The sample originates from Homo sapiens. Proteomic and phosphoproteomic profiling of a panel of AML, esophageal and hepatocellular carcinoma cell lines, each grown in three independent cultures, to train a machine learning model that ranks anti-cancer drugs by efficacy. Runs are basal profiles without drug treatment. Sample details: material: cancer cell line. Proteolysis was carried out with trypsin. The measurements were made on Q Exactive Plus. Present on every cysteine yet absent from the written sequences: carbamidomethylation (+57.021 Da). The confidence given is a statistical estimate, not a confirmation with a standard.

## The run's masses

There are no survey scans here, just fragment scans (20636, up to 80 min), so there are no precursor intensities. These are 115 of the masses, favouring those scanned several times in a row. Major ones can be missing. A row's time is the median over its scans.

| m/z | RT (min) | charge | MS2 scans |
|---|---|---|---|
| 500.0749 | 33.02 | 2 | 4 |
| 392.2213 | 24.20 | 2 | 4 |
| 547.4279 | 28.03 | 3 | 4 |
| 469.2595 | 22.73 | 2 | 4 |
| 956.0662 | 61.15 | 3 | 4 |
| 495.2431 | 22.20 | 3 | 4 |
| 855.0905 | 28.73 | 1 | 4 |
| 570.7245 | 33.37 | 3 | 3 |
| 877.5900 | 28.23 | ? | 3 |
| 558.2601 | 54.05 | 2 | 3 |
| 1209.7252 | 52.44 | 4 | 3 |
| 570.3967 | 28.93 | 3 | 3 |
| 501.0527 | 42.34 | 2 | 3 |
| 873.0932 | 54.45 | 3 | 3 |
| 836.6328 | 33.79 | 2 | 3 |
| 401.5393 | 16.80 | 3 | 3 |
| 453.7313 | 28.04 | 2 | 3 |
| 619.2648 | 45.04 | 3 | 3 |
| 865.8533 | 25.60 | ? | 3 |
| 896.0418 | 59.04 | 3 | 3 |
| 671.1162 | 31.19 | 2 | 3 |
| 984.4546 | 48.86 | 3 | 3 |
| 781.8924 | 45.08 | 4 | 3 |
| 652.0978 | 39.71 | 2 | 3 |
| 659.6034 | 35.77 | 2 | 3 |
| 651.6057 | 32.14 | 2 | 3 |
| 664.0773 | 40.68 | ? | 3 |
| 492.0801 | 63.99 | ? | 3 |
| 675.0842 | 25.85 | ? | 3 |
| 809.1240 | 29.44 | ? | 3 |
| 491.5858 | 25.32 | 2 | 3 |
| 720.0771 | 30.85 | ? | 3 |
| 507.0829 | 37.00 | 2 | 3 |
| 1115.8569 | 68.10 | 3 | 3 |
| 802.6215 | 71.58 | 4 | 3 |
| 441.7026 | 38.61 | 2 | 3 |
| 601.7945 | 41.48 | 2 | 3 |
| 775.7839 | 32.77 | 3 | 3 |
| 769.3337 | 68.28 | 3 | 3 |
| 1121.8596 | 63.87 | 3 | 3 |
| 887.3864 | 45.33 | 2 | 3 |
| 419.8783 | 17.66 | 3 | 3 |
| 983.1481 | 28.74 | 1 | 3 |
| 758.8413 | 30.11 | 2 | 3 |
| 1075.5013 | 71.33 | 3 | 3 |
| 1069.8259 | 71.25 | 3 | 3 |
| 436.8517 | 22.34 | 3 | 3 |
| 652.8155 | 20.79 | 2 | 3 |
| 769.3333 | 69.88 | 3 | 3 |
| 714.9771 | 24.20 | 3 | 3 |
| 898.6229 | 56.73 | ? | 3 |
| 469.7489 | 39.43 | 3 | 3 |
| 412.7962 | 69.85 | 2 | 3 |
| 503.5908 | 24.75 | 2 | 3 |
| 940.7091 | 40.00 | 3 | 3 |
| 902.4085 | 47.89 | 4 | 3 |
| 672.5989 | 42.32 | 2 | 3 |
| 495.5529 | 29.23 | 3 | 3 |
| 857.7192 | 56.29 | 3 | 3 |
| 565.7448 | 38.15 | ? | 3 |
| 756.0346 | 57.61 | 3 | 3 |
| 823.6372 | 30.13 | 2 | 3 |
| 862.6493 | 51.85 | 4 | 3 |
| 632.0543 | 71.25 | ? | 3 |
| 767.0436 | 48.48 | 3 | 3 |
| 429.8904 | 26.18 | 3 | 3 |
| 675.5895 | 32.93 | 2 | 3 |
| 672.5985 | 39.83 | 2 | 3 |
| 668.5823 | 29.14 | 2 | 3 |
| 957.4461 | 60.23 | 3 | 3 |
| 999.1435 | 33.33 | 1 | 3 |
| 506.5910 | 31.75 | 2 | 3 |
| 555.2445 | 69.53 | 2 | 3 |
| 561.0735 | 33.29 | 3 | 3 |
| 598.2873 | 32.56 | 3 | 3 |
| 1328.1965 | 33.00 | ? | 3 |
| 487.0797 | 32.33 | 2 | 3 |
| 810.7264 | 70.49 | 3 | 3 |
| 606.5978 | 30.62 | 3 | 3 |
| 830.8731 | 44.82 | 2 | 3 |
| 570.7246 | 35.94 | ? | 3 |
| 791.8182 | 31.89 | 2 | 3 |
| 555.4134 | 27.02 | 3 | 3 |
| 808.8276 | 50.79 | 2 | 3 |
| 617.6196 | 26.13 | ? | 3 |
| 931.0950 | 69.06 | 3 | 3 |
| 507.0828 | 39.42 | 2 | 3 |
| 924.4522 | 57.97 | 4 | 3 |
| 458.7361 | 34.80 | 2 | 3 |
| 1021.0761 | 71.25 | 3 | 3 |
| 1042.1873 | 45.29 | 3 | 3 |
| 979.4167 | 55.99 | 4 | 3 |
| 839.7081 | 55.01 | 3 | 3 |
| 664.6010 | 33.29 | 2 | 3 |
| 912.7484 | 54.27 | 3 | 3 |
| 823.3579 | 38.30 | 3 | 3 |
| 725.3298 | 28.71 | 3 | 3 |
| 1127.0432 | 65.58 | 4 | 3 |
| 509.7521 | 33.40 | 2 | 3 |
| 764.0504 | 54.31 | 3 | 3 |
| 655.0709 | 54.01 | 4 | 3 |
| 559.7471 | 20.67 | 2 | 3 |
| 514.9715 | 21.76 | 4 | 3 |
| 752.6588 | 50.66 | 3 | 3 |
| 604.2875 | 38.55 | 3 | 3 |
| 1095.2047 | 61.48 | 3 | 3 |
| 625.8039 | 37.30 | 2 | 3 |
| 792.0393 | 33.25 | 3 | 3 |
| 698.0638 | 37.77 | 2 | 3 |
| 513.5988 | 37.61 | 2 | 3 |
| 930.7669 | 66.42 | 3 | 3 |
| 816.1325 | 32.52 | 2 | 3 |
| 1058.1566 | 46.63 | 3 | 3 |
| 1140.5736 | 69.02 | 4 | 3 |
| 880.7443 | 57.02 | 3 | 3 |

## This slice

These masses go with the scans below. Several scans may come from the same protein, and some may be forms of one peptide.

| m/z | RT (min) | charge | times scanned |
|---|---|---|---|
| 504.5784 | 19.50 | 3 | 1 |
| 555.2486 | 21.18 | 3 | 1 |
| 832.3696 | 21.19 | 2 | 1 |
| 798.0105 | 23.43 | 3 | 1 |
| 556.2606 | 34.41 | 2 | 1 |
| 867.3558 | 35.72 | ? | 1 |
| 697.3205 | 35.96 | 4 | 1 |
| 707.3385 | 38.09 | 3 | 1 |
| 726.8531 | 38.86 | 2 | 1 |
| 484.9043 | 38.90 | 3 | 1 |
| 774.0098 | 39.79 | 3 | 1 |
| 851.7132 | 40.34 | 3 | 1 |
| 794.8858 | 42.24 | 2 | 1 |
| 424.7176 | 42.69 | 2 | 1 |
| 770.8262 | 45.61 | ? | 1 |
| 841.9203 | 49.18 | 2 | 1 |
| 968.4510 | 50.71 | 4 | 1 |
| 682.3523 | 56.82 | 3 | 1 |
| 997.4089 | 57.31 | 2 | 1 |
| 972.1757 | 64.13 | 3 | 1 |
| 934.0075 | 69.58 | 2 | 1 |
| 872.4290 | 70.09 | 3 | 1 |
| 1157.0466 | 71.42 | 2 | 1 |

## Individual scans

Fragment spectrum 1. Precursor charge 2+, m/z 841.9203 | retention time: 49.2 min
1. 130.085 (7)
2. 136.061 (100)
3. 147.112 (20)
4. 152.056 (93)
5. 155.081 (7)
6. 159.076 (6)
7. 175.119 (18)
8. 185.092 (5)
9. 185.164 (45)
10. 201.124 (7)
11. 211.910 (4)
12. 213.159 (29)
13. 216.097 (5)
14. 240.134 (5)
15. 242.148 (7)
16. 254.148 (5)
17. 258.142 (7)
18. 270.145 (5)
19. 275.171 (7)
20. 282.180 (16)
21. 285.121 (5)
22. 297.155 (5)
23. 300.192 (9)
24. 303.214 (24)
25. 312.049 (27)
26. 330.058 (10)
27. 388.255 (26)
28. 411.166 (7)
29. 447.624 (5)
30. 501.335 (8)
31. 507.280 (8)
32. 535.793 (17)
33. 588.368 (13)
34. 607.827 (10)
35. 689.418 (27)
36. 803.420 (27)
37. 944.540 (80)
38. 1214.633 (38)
Likeliest peptide: VLSAGSGS(ph)PSATSILQK (prob. 60%); or VLSAGS(ph)GSPSATSILQK (prob. 35%)
Assignments, taking the likeliest candidate: 130.085 y1-NH3 | 147.112 y1 | 159.076 int SA | 185.092 int PS | 185.164 a2 | 201.124 int LS | 213.159 b2 | 216.097 int SAG | 242.148 int LQ | 258.142 y2-NH3 | 275.171 y2 | 282.180 b3-H2O | 300.192 b3 | 388.255 y3 | 501.335 y4 | 507.280 y10-H3PO4 2+ | 535.793 y11-H3PO4 2+ | 588.368 y5 | 607.827 y13-H3PO4 2+ | 689.418 y6 | 944.540 y9 | 1214.633 y13-H3PO4

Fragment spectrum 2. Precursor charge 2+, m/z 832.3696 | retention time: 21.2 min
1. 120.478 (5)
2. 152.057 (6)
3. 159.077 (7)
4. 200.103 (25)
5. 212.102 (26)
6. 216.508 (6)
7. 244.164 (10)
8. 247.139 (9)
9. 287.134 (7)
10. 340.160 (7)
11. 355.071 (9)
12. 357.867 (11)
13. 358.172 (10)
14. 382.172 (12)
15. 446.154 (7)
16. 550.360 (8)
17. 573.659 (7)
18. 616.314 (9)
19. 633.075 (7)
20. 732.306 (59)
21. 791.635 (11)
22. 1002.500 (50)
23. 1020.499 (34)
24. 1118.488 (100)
Likeliest peptide: ASAQSTPSTTPHSS(ph)PK (prob. 55%); or ASAQSTPSTTPHS(ph)SPK (prob. 30%); or something else (prob. 15%)
Assignments, taking the likeliest candidate: 159.077 b2 | 200.103 int AQ | 212.102 b3-H2O | 244.164 y2 | 287.134 int SAQ | 340.160 b4-H2O | 358.172 b4 | 732.306 y6 | 1020.499 y10-H3PO4 | 1118.488 y10

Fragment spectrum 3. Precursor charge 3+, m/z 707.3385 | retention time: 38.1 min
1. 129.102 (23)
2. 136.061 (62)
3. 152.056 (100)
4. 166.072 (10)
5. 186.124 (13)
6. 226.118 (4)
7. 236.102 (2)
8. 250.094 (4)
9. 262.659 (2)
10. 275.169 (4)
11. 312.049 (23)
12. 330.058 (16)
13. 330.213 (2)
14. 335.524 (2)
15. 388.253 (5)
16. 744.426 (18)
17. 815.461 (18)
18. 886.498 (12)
Likeliest peptide: AGGKPSQS(ph)PSQEAAGEAVLGAK (prob. 45%); or AGGKPS(ph)QSPSQEAAGEAVLGAK (prob. 5%); or AGGKPSQSPS(ph)QEAAGEAVLGAK (prob. 5%); or something else (prob. 45%)
Assignments, taking the likeliest candidate: 129.102 y1-H2O | 275.169 y3 | 388.253 y4 | 744.426 y8 | 815.461 y9 | 886.498 y10

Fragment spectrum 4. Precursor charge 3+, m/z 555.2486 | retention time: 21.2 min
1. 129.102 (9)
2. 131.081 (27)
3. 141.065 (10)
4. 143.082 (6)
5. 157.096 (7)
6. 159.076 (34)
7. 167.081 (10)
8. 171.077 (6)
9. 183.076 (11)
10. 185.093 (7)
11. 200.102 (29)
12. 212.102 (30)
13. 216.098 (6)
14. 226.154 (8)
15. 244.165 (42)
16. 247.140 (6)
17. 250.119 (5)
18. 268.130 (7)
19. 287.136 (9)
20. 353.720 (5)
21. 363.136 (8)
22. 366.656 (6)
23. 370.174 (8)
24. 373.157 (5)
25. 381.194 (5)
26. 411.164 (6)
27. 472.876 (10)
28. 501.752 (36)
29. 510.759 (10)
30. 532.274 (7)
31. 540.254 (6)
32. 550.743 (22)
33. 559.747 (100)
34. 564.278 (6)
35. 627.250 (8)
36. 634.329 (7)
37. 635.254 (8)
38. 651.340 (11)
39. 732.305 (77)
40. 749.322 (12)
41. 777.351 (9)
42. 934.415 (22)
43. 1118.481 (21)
Likeliest peptide: ASAQSTPSTTPHSS(ph)PK (prob. 85%); or something else (prob. 15%)
Assignments: 129.102 y1-H2O | 131.081 a2 | 141.065 b2-H2O | 157.096 y3-H3PO4 2+ | 159.076 b2 | 167.081 int PS-H2O | 185.093 int PS | 200.102 int AQ | 212.102 b3-H2O | 216.098 int QS | 226.154 y2-H2O | 244.165 y2 | 287.136 int SAQ | 366.656 y6 2+ | 411.164 y3 | 510.759 y10-H3PO4 2+ | 550.743 y10-H2O 2+ | 559.747 y10 2+ | 634.329 y6-H3PO4 | 635.254 y5 | 732.305 y6 | 1118.481 y10

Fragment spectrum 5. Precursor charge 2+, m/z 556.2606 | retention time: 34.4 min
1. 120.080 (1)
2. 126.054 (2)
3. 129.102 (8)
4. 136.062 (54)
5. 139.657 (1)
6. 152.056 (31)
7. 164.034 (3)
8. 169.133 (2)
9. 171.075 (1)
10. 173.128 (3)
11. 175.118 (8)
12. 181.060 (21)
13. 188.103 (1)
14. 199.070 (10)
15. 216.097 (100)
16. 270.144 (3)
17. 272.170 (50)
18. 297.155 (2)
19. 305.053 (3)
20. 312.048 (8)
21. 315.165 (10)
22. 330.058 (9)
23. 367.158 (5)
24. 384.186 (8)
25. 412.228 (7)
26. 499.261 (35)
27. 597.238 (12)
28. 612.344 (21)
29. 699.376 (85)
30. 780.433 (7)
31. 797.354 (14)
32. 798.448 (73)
Likeliest peptide: SQVSISAS(ph)PR (prob. 95%)
Assignments: 175.118 y1 | 188.103 a2 | 199.070 b2-NH3 | 216.097 b2 | 272.170 y2 | 297.155 b3-H2O | 315.165 b3 | 384.186 b4-H2O | 412.228 y4-H3PO4 | 499.261 y5-H3PO4 | 597.238 y5 | 612.344 y6-H3PO4 | 699.376 y7-H3PO4 | 797.354 y7 | 798.448 y8-H3PO4

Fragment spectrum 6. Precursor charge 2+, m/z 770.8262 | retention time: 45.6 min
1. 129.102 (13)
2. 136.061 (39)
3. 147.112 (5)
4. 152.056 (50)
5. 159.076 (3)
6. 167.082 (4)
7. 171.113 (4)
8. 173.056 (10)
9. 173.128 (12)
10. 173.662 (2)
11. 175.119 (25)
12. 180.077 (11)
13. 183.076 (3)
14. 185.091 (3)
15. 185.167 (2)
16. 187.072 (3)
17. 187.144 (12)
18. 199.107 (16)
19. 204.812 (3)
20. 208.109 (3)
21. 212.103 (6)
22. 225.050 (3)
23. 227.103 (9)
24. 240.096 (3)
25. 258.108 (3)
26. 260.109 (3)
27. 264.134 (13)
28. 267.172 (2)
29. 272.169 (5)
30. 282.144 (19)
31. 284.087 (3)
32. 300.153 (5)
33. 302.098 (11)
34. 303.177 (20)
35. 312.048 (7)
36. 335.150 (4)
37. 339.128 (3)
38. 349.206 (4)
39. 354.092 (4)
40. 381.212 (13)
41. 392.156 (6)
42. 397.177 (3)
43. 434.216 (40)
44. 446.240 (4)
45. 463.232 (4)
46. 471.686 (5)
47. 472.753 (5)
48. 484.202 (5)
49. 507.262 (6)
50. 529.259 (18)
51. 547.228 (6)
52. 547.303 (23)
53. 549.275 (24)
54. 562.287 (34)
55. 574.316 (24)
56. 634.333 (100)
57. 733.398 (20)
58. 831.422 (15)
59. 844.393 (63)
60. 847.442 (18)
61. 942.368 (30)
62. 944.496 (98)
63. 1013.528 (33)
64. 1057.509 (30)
Likeliest peptide: DGEQS(ph)PNVSLMQR (prob. 99%)
Assignments: 159.076 int GE-CO | 173.056 b2 | 175.119 y1 | 187.072 int GE | 212.103 int PN | 240.096 int EQ-H2O | 258.108 int EQ | 260.109 int MQ | 284.087 b3-H2O | 302.098 b3 | 303.177 y2 | 434.216 y3 | 472.753 y8 2+ | 507.262 y9-H3PO4 2+ | 547.303 y4 | 634.333 y5 | 733.398 y6 | 847.442 y7 | 944.496 y8 | 1013.528 y9-H3PO4

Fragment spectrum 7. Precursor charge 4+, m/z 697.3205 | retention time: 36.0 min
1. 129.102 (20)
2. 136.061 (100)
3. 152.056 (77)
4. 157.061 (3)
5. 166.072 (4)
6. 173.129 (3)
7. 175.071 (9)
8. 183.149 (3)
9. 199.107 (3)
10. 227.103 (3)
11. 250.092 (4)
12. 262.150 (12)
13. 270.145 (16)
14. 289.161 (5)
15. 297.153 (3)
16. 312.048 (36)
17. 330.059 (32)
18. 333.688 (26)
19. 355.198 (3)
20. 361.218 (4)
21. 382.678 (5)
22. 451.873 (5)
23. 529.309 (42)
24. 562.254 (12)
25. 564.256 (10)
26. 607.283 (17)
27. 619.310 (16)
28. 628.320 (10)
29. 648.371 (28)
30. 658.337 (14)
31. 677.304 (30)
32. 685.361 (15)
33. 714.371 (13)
Likeliest peptide: SSLPLDHGSPAQENPESEKSS(ph)PAVSR (prob. 70%); or SSLPLDHGSPAQENPESEKS(ph)SPAVSR (prob. 15%)
Assignments, taking the likeliest candidate: 157.061 b2-H2O | 175.071 b2 | 262.150 y2 | 270.145 b3-H2O | 297.153 int PAQ | 355.198 int PAVS | 361.218 y3 | 451.873 y12 3+ | 529.309 y5 | 564.256 y10 2+ | 607.283 int PLDHGS | 628.320 y12-H3PO4 2+ | 677.304 y12 2+ | 685.361 y7-H3PO4

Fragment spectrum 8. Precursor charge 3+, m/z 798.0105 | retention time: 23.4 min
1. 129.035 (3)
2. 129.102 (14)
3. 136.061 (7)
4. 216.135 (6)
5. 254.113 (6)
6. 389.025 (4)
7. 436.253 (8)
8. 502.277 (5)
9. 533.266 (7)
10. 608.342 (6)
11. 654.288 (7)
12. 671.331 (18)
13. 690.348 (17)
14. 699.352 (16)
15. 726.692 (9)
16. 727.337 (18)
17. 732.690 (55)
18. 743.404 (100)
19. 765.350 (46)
Likeliest peptide: S(ph)PSDAGRS(ph)SGDESKKPLPSSSR (prob. 15%); or S(ph)PSDAGRSS(ph)GDESKKPLPSSSR (prob. 15%); or S(ph)PS(ph)DAGRSSGDESKKPLPSSSR (prob. 10%); or something else (prob. 60%)
Assignments, taking the likeliest candidate: 216.135 int SK | 254.113 b3-H3PO4 | 436.253 y8 2+ | 533.266 y5 | 608.342 y11 2+ | 743.404 y7 | 765.350 prec-H3PO4 3+

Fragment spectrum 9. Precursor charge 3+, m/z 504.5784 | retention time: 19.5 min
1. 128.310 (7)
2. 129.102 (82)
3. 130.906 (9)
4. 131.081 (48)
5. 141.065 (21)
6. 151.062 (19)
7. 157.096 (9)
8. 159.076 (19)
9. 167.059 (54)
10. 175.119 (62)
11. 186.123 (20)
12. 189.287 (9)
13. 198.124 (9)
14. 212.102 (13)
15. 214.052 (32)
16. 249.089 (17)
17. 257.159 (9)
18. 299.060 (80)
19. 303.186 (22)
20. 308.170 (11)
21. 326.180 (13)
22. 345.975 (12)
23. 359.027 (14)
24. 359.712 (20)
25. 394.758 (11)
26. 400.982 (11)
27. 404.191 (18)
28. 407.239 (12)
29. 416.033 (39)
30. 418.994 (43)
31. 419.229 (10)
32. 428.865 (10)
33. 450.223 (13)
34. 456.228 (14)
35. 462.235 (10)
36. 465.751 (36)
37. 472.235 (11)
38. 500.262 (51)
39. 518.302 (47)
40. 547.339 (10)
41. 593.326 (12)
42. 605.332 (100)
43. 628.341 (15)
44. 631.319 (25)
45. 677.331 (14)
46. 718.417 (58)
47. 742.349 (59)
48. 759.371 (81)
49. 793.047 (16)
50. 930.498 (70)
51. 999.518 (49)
Likeliest peptide: GTAGKS(ph)PDLSSQKR (prob. 99%)
Assignments: 131.081 a2 | 141.065 b2-H2O | 159.076 b2 | 175.119 y1 | 186.123 int GK | 212.102 b3-H2O | 257.159 int QK | 359.712 y6 2+ | 465.751 y8 2+ | 500.262 y9-H3PO4 2+ | 518.302 y4 | 605.332 y5 | 628.341 y12-H3PO4 2+ | 677.331 y12 2+ | 718.417 y6 | 930.498 y8 | 999.518 y9-H3PO4

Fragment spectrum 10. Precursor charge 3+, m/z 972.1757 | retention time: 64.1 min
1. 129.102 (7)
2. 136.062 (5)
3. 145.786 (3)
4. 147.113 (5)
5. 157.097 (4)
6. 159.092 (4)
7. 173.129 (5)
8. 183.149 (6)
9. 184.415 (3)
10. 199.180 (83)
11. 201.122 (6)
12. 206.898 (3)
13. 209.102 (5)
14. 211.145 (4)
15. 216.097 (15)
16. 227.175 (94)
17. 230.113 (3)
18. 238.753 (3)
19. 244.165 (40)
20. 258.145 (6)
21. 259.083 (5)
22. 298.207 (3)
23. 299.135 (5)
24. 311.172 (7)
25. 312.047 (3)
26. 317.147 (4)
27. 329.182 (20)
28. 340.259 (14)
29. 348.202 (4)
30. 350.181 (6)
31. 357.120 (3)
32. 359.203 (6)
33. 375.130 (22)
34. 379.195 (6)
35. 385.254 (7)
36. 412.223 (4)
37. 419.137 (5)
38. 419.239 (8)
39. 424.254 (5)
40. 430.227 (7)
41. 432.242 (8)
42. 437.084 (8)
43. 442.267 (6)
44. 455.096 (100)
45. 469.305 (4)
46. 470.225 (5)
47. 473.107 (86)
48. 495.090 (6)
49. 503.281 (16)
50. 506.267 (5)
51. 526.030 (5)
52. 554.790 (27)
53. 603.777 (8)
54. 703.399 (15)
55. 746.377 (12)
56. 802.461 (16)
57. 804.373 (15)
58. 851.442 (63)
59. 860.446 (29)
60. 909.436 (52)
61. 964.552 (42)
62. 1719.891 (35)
Likeliest peptide: ILLSQTTGVAIPLHASS(ph)LDDVSLASTPK (prob. 55%); or ILLSQTTGVAIPLHAS(ph)SLDDVSLASTPK (prob. 35%)
Assignments, taking the likeliest candidate: 129.102 y1-H2O | 147.113 y1 | 157.097 int GV | 173.129 int LS-CO | 183.149 int IP-CO | 199.180 a2 | 201.122 int LS | 209.102 int HA | 211.145 int IP | 216.097 int SQ | 227.175 b2 | 230.113 int QT | 244.165 y2 | 258.145 int TGV | 299.135 int SQT-H2O | 311.172 int LSQ-H2O | 317.147 int SQT | 329.182 int LSQ | 340.259 b3 | 348.202 int PLH | 419.239 int PLHA | 430.227 int LSQT | 432.242 y4 | 442.267 int LLSQ | 503.281 y5 | 703.399 y7 | 802.461 y8 | 804.373 y15 2+ | 860.446 y17-H3PO4 2+ | 909.436 y17 2+ | 1719.891 y17-H3PO4

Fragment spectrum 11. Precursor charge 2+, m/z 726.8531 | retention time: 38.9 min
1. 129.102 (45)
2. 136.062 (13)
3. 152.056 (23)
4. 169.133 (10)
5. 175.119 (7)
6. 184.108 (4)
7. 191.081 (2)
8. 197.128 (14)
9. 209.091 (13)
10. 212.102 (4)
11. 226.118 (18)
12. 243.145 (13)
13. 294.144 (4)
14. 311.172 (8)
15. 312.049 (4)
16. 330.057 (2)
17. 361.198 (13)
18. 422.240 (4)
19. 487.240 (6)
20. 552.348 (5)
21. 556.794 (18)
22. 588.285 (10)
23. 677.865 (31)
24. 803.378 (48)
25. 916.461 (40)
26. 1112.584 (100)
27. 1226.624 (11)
Likeliest peptide: KNPVISQTGS(ph)WR (prob. 95%)
Assignments: 169.133 int PV-CO | 175.119 y1 | 184.108 int NP-CO | 197.128 int PV | 212.102 int NP | 226.118 b2-NH3 | 243.145 b2 | 311.172 int NPV | 361.198 y2 | 422.240 b4-NH3 | 487.240 y4-H3PO4 | 552.348 b5 | 556.794 y10-H3PO4 2+ | 588.285 y5-H3PO4 | 677.865 prec-H3PO4 2+ | 803.378 y7-H3PO4 | 916.461 y8-H3PO4 | 1112.584 y10-H3PO4 | 1226.624 y11-H3PO4

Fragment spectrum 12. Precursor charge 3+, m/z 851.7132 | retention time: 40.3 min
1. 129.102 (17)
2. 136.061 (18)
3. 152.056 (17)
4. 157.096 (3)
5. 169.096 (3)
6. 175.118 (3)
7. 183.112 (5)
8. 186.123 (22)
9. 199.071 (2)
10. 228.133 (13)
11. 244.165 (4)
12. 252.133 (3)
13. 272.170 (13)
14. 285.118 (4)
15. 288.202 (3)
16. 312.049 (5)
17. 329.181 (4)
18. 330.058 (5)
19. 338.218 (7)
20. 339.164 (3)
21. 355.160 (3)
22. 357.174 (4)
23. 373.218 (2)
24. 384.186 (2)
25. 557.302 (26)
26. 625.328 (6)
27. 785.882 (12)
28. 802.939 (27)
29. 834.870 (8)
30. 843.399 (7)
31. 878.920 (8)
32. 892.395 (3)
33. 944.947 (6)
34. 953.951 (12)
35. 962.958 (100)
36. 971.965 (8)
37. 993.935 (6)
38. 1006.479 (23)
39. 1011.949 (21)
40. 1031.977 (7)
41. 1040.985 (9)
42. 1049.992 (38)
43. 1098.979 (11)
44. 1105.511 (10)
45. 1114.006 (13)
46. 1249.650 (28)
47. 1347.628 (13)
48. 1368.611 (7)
Likeliest peptide: AGVESSPAADTTELSPCRS(ph)PSTPR (prob. 55%); or AGVESSPAADTTELS(ph)PCRSPSTPR (prob. 25%); or something else (prob. 20%)
Assignments, taking the likeliest candidate: 129.102 int GV-CO | 157.096 int GV | 169.096 int PA | 175.118 y1 | 228.133 b3 | 272.170 y2 | 329.181 a4 | 339.164 b4-H2O | 355.160 int PAAD | 357.174 b4 | 373.218 y3 | 557.302 y5 | 785.882 y14-H3PO4 2+ | 834.870 y14 2+ | 843.399 y15-H3PO4 2+ | 878.920 y16-H3PO4 2+ | 962.958 y18-H3PO4 2+ | 1006.479 y19-H3PO4 2+ | 1011.949 y18 2+ | 1049.992 y20-H3PO4 2+ | 1098.979 y20 2+

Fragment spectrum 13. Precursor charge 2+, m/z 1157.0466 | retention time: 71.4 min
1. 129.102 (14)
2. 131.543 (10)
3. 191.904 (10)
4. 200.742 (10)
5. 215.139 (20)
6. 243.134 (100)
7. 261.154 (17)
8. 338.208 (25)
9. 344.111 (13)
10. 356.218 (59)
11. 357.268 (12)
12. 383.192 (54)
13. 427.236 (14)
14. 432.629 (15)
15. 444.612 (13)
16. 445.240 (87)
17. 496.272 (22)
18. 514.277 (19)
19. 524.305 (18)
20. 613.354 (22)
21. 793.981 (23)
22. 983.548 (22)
Likeliest peptide: ELLVSALQELESSTSNS(ph)PSNK (prob. 55%); or ELLVSALQELESSTS(ph)NSPSNK (prob. 10%); or ELLVSALQELES(ph)STSNSPSNK (prob. 5%); or ELLVSALQELESS(ph)TSNSPSNK (prob. 5%); or something else (prob. 25%)
Assignments, taking the likeliest candidate: 129.102 y1-H2O | 215.139 a2 | 243.134 b2 | 261.154 y2 | 338.208 b3-H2O | 356.218 b3 | 445.240 y4 | 524.305 b5-H2O | 613.354 b6 | 983.548 b9

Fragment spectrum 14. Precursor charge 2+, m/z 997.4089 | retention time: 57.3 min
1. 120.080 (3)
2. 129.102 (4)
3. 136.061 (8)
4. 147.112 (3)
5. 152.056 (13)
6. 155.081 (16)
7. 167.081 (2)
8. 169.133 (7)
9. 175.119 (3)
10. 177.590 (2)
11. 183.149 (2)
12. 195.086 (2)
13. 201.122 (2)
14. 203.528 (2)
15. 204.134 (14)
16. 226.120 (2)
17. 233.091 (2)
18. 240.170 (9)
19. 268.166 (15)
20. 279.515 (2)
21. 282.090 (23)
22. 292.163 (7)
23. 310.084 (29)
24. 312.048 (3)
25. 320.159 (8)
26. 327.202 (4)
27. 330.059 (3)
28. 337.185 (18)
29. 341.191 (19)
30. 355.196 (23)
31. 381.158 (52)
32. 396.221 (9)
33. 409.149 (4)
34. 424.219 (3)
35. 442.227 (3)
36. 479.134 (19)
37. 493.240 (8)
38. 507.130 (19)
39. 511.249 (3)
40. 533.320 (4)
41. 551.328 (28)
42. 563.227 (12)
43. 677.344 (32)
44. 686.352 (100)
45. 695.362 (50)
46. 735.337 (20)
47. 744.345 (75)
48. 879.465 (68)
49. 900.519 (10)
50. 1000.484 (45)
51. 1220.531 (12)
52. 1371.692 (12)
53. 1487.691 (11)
Likeliest peptide: no confident match

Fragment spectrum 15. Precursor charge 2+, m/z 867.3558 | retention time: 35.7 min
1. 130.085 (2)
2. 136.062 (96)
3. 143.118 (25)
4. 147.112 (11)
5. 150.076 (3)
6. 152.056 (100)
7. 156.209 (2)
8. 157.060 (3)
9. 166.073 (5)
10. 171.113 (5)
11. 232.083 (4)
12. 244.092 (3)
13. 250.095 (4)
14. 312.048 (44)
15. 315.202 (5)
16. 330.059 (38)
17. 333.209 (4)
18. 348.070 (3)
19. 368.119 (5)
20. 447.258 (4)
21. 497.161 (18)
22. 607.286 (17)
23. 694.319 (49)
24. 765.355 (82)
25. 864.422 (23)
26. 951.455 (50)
Likeliest peptide: GISS(ph)DNESVASCNSVK (prob. 55%); or GIS(ph)SDNESVASCNSVK (prob. 45%)
Assignments, taking the likeliest candidate: 130.085 y1-NH3 | 143.118 a2 | 147.112 y1 | 171.113 b2 | 244.092 int NE | 315.202 y3-H2O | 333.209 y3 | 368.119 int ISS(ph) | 447.258 y4 | 607.286 y5 | 694.319 y6 | 765.355 y7 | 864.422 y8 | 951.455 y9

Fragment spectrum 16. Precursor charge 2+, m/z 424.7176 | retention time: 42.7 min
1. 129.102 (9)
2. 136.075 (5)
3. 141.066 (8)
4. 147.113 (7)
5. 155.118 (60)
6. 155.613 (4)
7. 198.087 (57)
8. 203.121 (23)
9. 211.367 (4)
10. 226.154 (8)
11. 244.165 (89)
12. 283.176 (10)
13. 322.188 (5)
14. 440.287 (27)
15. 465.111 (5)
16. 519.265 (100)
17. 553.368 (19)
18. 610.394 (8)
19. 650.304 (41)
Likeliest peptide: S(ph)AGLPVPK (prob. 99%)
Assignments: 129.102 y1-H2O | 141.066 b2-H3PO4 | 147.113 y1 | 198.087 b3-H3PO4 | 226.154 y2-H2O | 244.165 y2 | 440.287 y4 | 553.368 y5 | 610.394 y6

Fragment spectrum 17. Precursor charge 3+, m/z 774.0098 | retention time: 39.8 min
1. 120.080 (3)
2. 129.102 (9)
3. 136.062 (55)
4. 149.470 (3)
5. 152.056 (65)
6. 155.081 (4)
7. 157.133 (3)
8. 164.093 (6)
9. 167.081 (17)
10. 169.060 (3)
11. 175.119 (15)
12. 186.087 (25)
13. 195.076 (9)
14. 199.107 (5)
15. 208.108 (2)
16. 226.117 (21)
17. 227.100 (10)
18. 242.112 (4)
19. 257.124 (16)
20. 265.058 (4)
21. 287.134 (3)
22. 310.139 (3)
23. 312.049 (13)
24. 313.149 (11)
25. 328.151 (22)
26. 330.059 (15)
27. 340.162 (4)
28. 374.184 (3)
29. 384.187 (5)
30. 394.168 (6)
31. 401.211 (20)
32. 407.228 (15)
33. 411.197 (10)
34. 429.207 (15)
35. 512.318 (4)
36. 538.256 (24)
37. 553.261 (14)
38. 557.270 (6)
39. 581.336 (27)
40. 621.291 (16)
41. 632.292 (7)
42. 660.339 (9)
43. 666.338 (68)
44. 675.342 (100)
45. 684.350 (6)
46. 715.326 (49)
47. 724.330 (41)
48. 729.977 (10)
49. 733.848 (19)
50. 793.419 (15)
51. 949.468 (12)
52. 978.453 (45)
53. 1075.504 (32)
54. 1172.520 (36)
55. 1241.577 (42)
Likeliest peptide: GQAATPETPQPS(ph)PPGGSGSEPYK (prob. 90%)
Assignments: 129.102 y1-H2O | 169.060 b2-NH3 | 186.087 b2 | 257.124 b3 | 310.139 int TPE-H2O | 328.151 int TPE | 401.211 a5 | 407.228 y3 | 411.197 b5-H2O | 429.207 b5 | 538.256 y11 2+ | 553.261 int PETPQ | 621.291 y13-H3PO4 2+ | 733.848 y15-H3PO4 2+ | 978.453 y10 | 1075.504 y11 | 1241.577 y13-H3PO4

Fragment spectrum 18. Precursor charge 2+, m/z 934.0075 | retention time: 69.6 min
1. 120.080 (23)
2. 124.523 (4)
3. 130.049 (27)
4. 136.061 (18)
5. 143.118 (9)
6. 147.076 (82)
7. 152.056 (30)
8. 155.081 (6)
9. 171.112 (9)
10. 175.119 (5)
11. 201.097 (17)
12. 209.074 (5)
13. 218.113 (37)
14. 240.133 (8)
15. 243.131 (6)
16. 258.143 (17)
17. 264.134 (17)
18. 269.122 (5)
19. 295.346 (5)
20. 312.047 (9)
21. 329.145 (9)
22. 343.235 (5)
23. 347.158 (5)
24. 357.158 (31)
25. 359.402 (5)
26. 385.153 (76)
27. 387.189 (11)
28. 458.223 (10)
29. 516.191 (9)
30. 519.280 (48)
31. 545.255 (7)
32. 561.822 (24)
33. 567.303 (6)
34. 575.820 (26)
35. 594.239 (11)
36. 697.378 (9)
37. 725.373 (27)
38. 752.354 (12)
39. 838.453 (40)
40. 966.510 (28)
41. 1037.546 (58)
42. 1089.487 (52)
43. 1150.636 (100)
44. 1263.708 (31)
Likeliest peptide: FGAQLAHIQALISGIEAQ (prob. 99%)
Assignments: 120.080 F immonium | 130.049 y1-NH3 | 143.118 int GI-CO | 147.076 y1 | 171.112 int GI | 218.113 y2 | 240.133 int ISG-H2O | 243.131 int IE | 258.143 int ISG | 329.145 y3-H2O | 347.158 y3 | 387.189 int SGIE | 519.280 b10 2+ | 567.303 b11-NH3 2+ | 575.820 b11 2+ | 697.378 a7 | 725.373 b7 | 838.453 b8 | 966.510 b9 | 1037.546 b10 | 1150.636 b11 | 1263.708 b12

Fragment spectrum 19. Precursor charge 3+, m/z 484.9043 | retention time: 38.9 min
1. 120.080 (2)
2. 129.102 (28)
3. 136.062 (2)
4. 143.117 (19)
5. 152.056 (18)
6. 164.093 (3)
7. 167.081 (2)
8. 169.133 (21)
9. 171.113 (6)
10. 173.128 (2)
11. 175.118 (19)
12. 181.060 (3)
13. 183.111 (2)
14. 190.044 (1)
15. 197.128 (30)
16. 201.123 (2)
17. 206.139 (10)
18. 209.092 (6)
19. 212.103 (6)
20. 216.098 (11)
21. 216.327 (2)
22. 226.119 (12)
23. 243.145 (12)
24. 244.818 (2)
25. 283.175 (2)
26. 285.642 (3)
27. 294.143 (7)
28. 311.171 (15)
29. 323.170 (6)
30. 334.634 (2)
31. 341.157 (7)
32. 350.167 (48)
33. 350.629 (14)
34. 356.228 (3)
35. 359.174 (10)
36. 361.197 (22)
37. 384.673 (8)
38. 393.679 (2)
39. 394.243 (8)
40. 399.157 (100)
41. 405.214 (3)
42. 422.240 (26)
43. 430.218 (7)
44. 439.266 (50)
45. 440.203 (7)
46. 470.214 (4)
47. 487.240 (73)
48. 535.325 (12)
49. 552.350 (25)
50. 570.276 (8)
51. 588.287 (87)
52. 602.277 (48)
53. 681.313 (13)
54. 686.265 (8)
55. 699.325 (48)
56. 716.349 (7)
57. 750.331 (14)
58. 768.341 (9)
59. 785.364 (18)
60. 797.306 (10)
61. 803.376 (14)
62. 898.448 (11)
The same neutral mass as scan 11, in a different charge state and at about the same time. Shared peaks include that scan's b2, b5, y1 and y2.
Likeliest peptide: KNPVISQTGS(ph)WR (prob. 99%)
Assignments: 169.133 int PV-CO | 173.128 int IS-CO | 175.118 y1 | 183.111 int IS-H2O | 197.128 int PV | 201.123 int IS | 212.103 int NP | 216.098 int SQ | 226.119 b2-NH3 | 243.145 b2 | 311.171 int NPV | 323.170 b3-NH3 | 334.634 y5-H2O 2+ | 361.197 y2 | 422.240 b4-NH3 | 430.218 y3-H3PO4 | 439.266 b4 | 487.240 y4-H3PO4 | 535.325 b5-NH3 | 552.350 b5 | 588.287 y5-H3PO4 | 686.265 y5 | 716.349 y6-H3PO4 | 803.376 y7-H3PO4

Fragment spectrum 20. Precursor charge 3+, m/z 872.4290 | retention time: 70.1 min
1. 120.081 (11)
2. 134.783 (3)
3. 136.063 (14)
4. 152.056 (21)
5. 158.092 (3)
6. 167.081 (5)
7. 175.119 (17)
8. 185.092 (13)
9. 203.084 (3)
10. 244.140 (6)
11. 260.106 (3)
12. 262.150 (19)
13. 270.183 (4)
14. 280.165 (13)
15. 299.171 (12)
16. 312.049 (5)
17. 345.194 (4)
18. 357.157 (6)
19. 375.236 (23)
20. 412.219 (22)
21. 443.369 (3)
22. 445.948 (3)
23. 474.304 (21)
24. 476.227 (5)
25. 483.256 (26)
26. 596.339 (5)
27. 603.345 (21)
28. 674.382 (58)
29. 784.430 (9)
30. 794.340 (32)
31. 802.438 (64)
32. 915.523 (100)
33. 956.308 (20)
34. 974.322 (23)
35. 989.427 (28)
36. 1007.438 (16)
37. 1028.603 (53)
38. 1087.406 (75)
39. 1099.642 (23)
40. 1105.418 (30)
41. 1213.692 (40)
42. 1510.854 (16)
Likeliest peptide: RSS(ph)YEDSSLPSINALLQAEVLSR (prob. 65%); or RS(ph)SYEDSSLPSINALLQAEVLSR (prob. 20%); or RSSYEDS(ph)SLPSINALLQAEVLSR (prob. 10%)
Assignments, taking the likeliest candidate: 158.092 y1-NH3 | 167.081 int PS-H2O | 175.119 y1 | 185.092 int PS | 244.140 b2 | 262.150 y2 | 299.171 int INA | 375.236 y3 | 412.219 int PSIN | 474.304 y4 | 476.227 b4-H3PO4 | 483.256 int PSINA | 596.339 int PSINAL | 603.345 y5 | 674.382 y6 | 784.430 y7-H2O | 794.340 b14 2+ | 802.438 y7 | 915.523 y8 | 974.322 b8-H2O | 1007.438 b9-H3PO4 | 1028.603 y9 | 1087.406 b9-H2O | 1099.642 y10 | 1105.418 b9 | 1213.692 y11 | 1510.854 y14

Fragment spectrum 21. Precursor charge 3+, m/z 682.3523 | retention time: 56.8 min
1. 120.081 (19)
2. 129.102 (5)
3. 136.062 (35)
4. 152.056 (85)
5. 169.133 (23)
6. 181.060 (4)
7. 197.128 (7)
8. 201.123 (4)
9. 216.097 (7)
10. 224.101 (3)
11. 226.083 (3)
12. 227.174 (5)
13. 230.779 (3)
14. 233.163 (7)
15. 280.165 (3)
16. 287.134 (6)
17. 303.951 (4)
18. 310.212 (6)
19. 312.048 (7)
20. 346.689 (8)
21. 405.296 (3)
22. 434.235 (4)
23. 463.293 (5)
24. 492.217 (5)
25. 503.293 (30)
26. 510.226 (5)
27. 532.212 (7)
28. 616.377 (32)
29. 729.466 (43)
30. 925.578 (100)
Likeliest peptide: QSAPGS(ph)PLSSQPVLITVQR (prob. 70%); or QSAPGSPLS(ph)SQPVLITVQR (prob. 10%); or QSAPGSPLSS(ph)QPVLITVQR (prob. 5%)
Assignments, taking the likeliest candidate: 169.133 int PV-CO | 197.128 int PV | 201.123 int LS | 216.097 b2 | 227.174 int LI | 287.134 b3 | 310.212 int PVL | 463.293 y8 2+ | 503.293 y4 | 510.226 b6-H3PO4 | 532.212 int PGS(ph)PL | 616.377 y5 | 729.466 y6 | 925.578 y8

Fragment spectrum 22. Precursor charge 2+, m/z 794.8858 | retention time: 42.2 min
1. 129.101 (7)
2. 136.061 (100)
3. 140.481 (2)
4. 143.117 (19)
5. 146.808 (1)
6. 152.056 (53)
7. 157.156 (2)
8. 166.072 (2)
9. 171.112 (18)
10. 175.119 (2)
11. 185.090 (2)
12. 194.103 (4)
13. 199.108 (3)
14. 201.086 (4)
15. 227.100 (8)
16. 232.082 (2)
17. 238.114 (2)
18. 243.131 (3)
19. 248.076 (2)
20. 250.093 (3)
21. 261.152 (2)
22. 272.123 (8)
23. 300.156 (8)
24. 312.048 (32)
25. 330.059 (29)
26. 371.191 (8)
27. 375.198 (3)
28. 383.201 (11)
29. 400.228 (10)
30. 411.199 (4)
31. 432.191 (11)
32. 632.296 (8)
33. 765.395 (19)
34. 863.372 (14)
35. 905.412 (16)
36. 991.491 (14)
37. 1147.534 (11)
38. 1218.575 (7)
Likeliest peptide: AVEAAELCLEQNNK (prob. 99%)
Assignments: 129.101 y1-H2O | 143.117 a2 | 171.112 b2 | 261.152 y2 | 272.123 int EAA | 300.156 b3 | 371.191 b4 | 375.198 y3 | 632.296 y5 | 905.412 y7 | 1147.534 y9 | 1218.575 y10

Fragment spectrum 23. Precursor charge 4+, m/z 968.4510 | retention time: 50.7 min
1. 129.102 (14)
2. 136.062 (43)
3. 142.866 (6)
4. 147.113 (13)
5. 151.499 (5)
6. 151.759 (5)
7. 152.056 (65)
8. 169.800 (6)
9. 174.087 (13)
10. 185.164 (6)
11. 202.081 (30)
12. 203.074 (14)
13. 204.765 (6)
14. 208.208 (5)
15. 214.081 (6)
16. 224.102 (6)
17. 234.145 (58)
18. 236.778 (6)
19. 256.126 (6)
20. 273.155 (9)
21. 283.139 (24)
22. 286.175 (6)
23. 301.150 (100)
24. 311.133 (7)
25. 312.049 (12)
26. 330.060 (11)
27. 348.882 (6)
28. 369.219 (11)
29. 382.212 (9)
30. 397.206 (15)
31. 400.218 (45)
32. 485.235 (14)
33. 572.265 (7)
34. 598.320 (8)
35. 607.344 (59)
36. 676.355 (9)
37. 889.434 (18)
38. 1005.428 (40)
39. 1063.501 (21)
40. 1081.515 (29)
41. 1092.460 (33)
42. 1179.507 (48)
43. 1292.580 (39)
Likeliest peptide: NSVVISNPHATMTQQGNLDSPSGSGVLSSGSSS(ph)PLYSK (prob. 75%); or NSVVISNPHATMTQQGNLDSPSGSGVLSSGSS(ph)SPLYSK (prob. 10%); or NSVVISNPHATMTQQGNLDSPSGSGVLSSGS(ph)SSPLYSK (prob. 5%)
Assignments, taking the likeliest candidate: 129.102 y1-H2O | 147.113 y1 | 174.087 a2 | 202.081 b2 | 234.145 y2 | 273.155 a3 | 283.139 b3-H2O | 286.175 int SVV | 301.150 b3 | 382.212 b4-H2O | 397.206 y3 | 400.218 b4 | 485.235 int PSGSGV | 607.344 y5 | 1005.428 y9 | 1081.515 y11-H3PO4 | 1092.460 y10 | 1292.580 y12

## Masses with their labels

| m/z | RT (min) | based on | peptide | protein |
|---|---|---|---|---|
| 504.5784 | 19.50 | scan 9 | GTAGKS(ph)PDLSSQKR | PIKFYVE |
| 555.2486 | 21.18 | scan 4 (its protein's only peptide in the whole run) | ASAQSTPSTTPHSS(ph)PK | KIAA1191 (rests on one peptide) |
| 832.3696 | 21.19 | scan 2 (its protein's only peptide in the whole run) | ASAQSTPSTTPHSS(ph)PK (site uncertain) | KIAA1191 (rests on one peptide) |
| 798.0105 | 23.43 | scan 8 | S(ph)PSDAGRS(ph)SGDESKKPLPSSSR (only a guess) | NAV2, if the peptide is right |
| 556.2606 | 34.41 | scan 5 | SQVSISAS(ph)PR | NAV2 |
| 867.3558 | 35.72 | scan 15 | GISS(ph)DNESVASCNSVK (site uncertain) | NAV2 |
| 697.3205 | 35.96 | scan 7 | SSLPLDHGSPAQENPESEKSS(ph)PAVSR (site uncertain) | DENND4C |
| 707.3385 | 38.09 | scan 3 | AGGKPSQS(ph)PSQEAAGEAVLGAK (only a guess) | ABL1 (or a close relative), if the peptide is right |
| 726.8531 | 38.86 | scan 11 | KNPVISQTGS(ph)WR | NAV2 |
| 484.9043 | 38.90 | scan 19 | KNPVISQTGS(ph)WR | NAV2 |
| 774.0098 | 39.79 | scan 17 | GQAATPETPQPS(ph)PPGGSGSEPYK | HNF4A |
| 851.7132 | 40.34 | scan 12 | AGVESSPAADTTELSPCRS(ph)PSTPR (uncertain) | RASGRF2, if the peptide is right |
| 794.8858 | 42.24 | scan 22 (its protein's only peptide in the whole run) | AVEAAELCLEQNNK | Mgu (rests on one peptide) |
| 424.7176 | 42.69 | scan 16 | S(ph)AGLPVPK | NAV2 |
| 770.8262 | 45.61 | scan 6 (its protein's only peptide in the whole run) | DGEQS(ph)PNVSLMQR | DCAF6 (rests on one peptide) |
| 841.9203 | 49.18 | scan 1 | VLSAGSGS(ph)PSATSILQK (site uncertain) | SYNRG |
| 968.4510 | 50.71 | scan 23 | NSVVISNPHATMTQQGNLDSPSGSGVLSSGSSS(ph)PLYSK (site uncertain) | NAV2 |
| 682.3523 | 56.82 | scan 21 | QSAPGS(ph)PLSSQPVLITVQR (site uncertain) | FOXK2 |
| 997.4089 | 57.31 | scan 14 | unknown | - |
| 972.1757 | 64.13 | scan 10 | ILLSQTTGVAIPLHASS(ph)LDDVSLASTPK (site uncertain) | TPR |
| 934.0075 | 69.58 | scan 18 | FGAQLAHIQALISGIEAQ | KRT19 (or a close relative) |
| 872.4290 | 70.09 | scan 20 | RSS(ph)YEDSSLPSINALLQAEVLSR (site uncertain) | HNF4A |
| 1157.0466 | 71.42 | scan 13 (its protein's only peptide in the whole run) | ELLVSALQELESSTSNS(ph)PSNK (site uncertain) | COG1 (rests on one peptide) |

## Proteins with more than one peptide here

- Scans 5, 11, 15, 16, 19 and 23: 5 peptides of Neuron navigator 2 (NAV2, Q8IVL1). These scans cover residues 1050-1061, 1245-1252, 1277-1292, 1344-1381 and 1970-1979 of its 2488 residues. Scan 8 may belong here too.
- Scans 17 and 20: 2 peptides of Hepatocyte nuclear factor 4-alpha (HNF4A, P41235). These scans cover residues 141-163 and 425-447 of its 474 residues.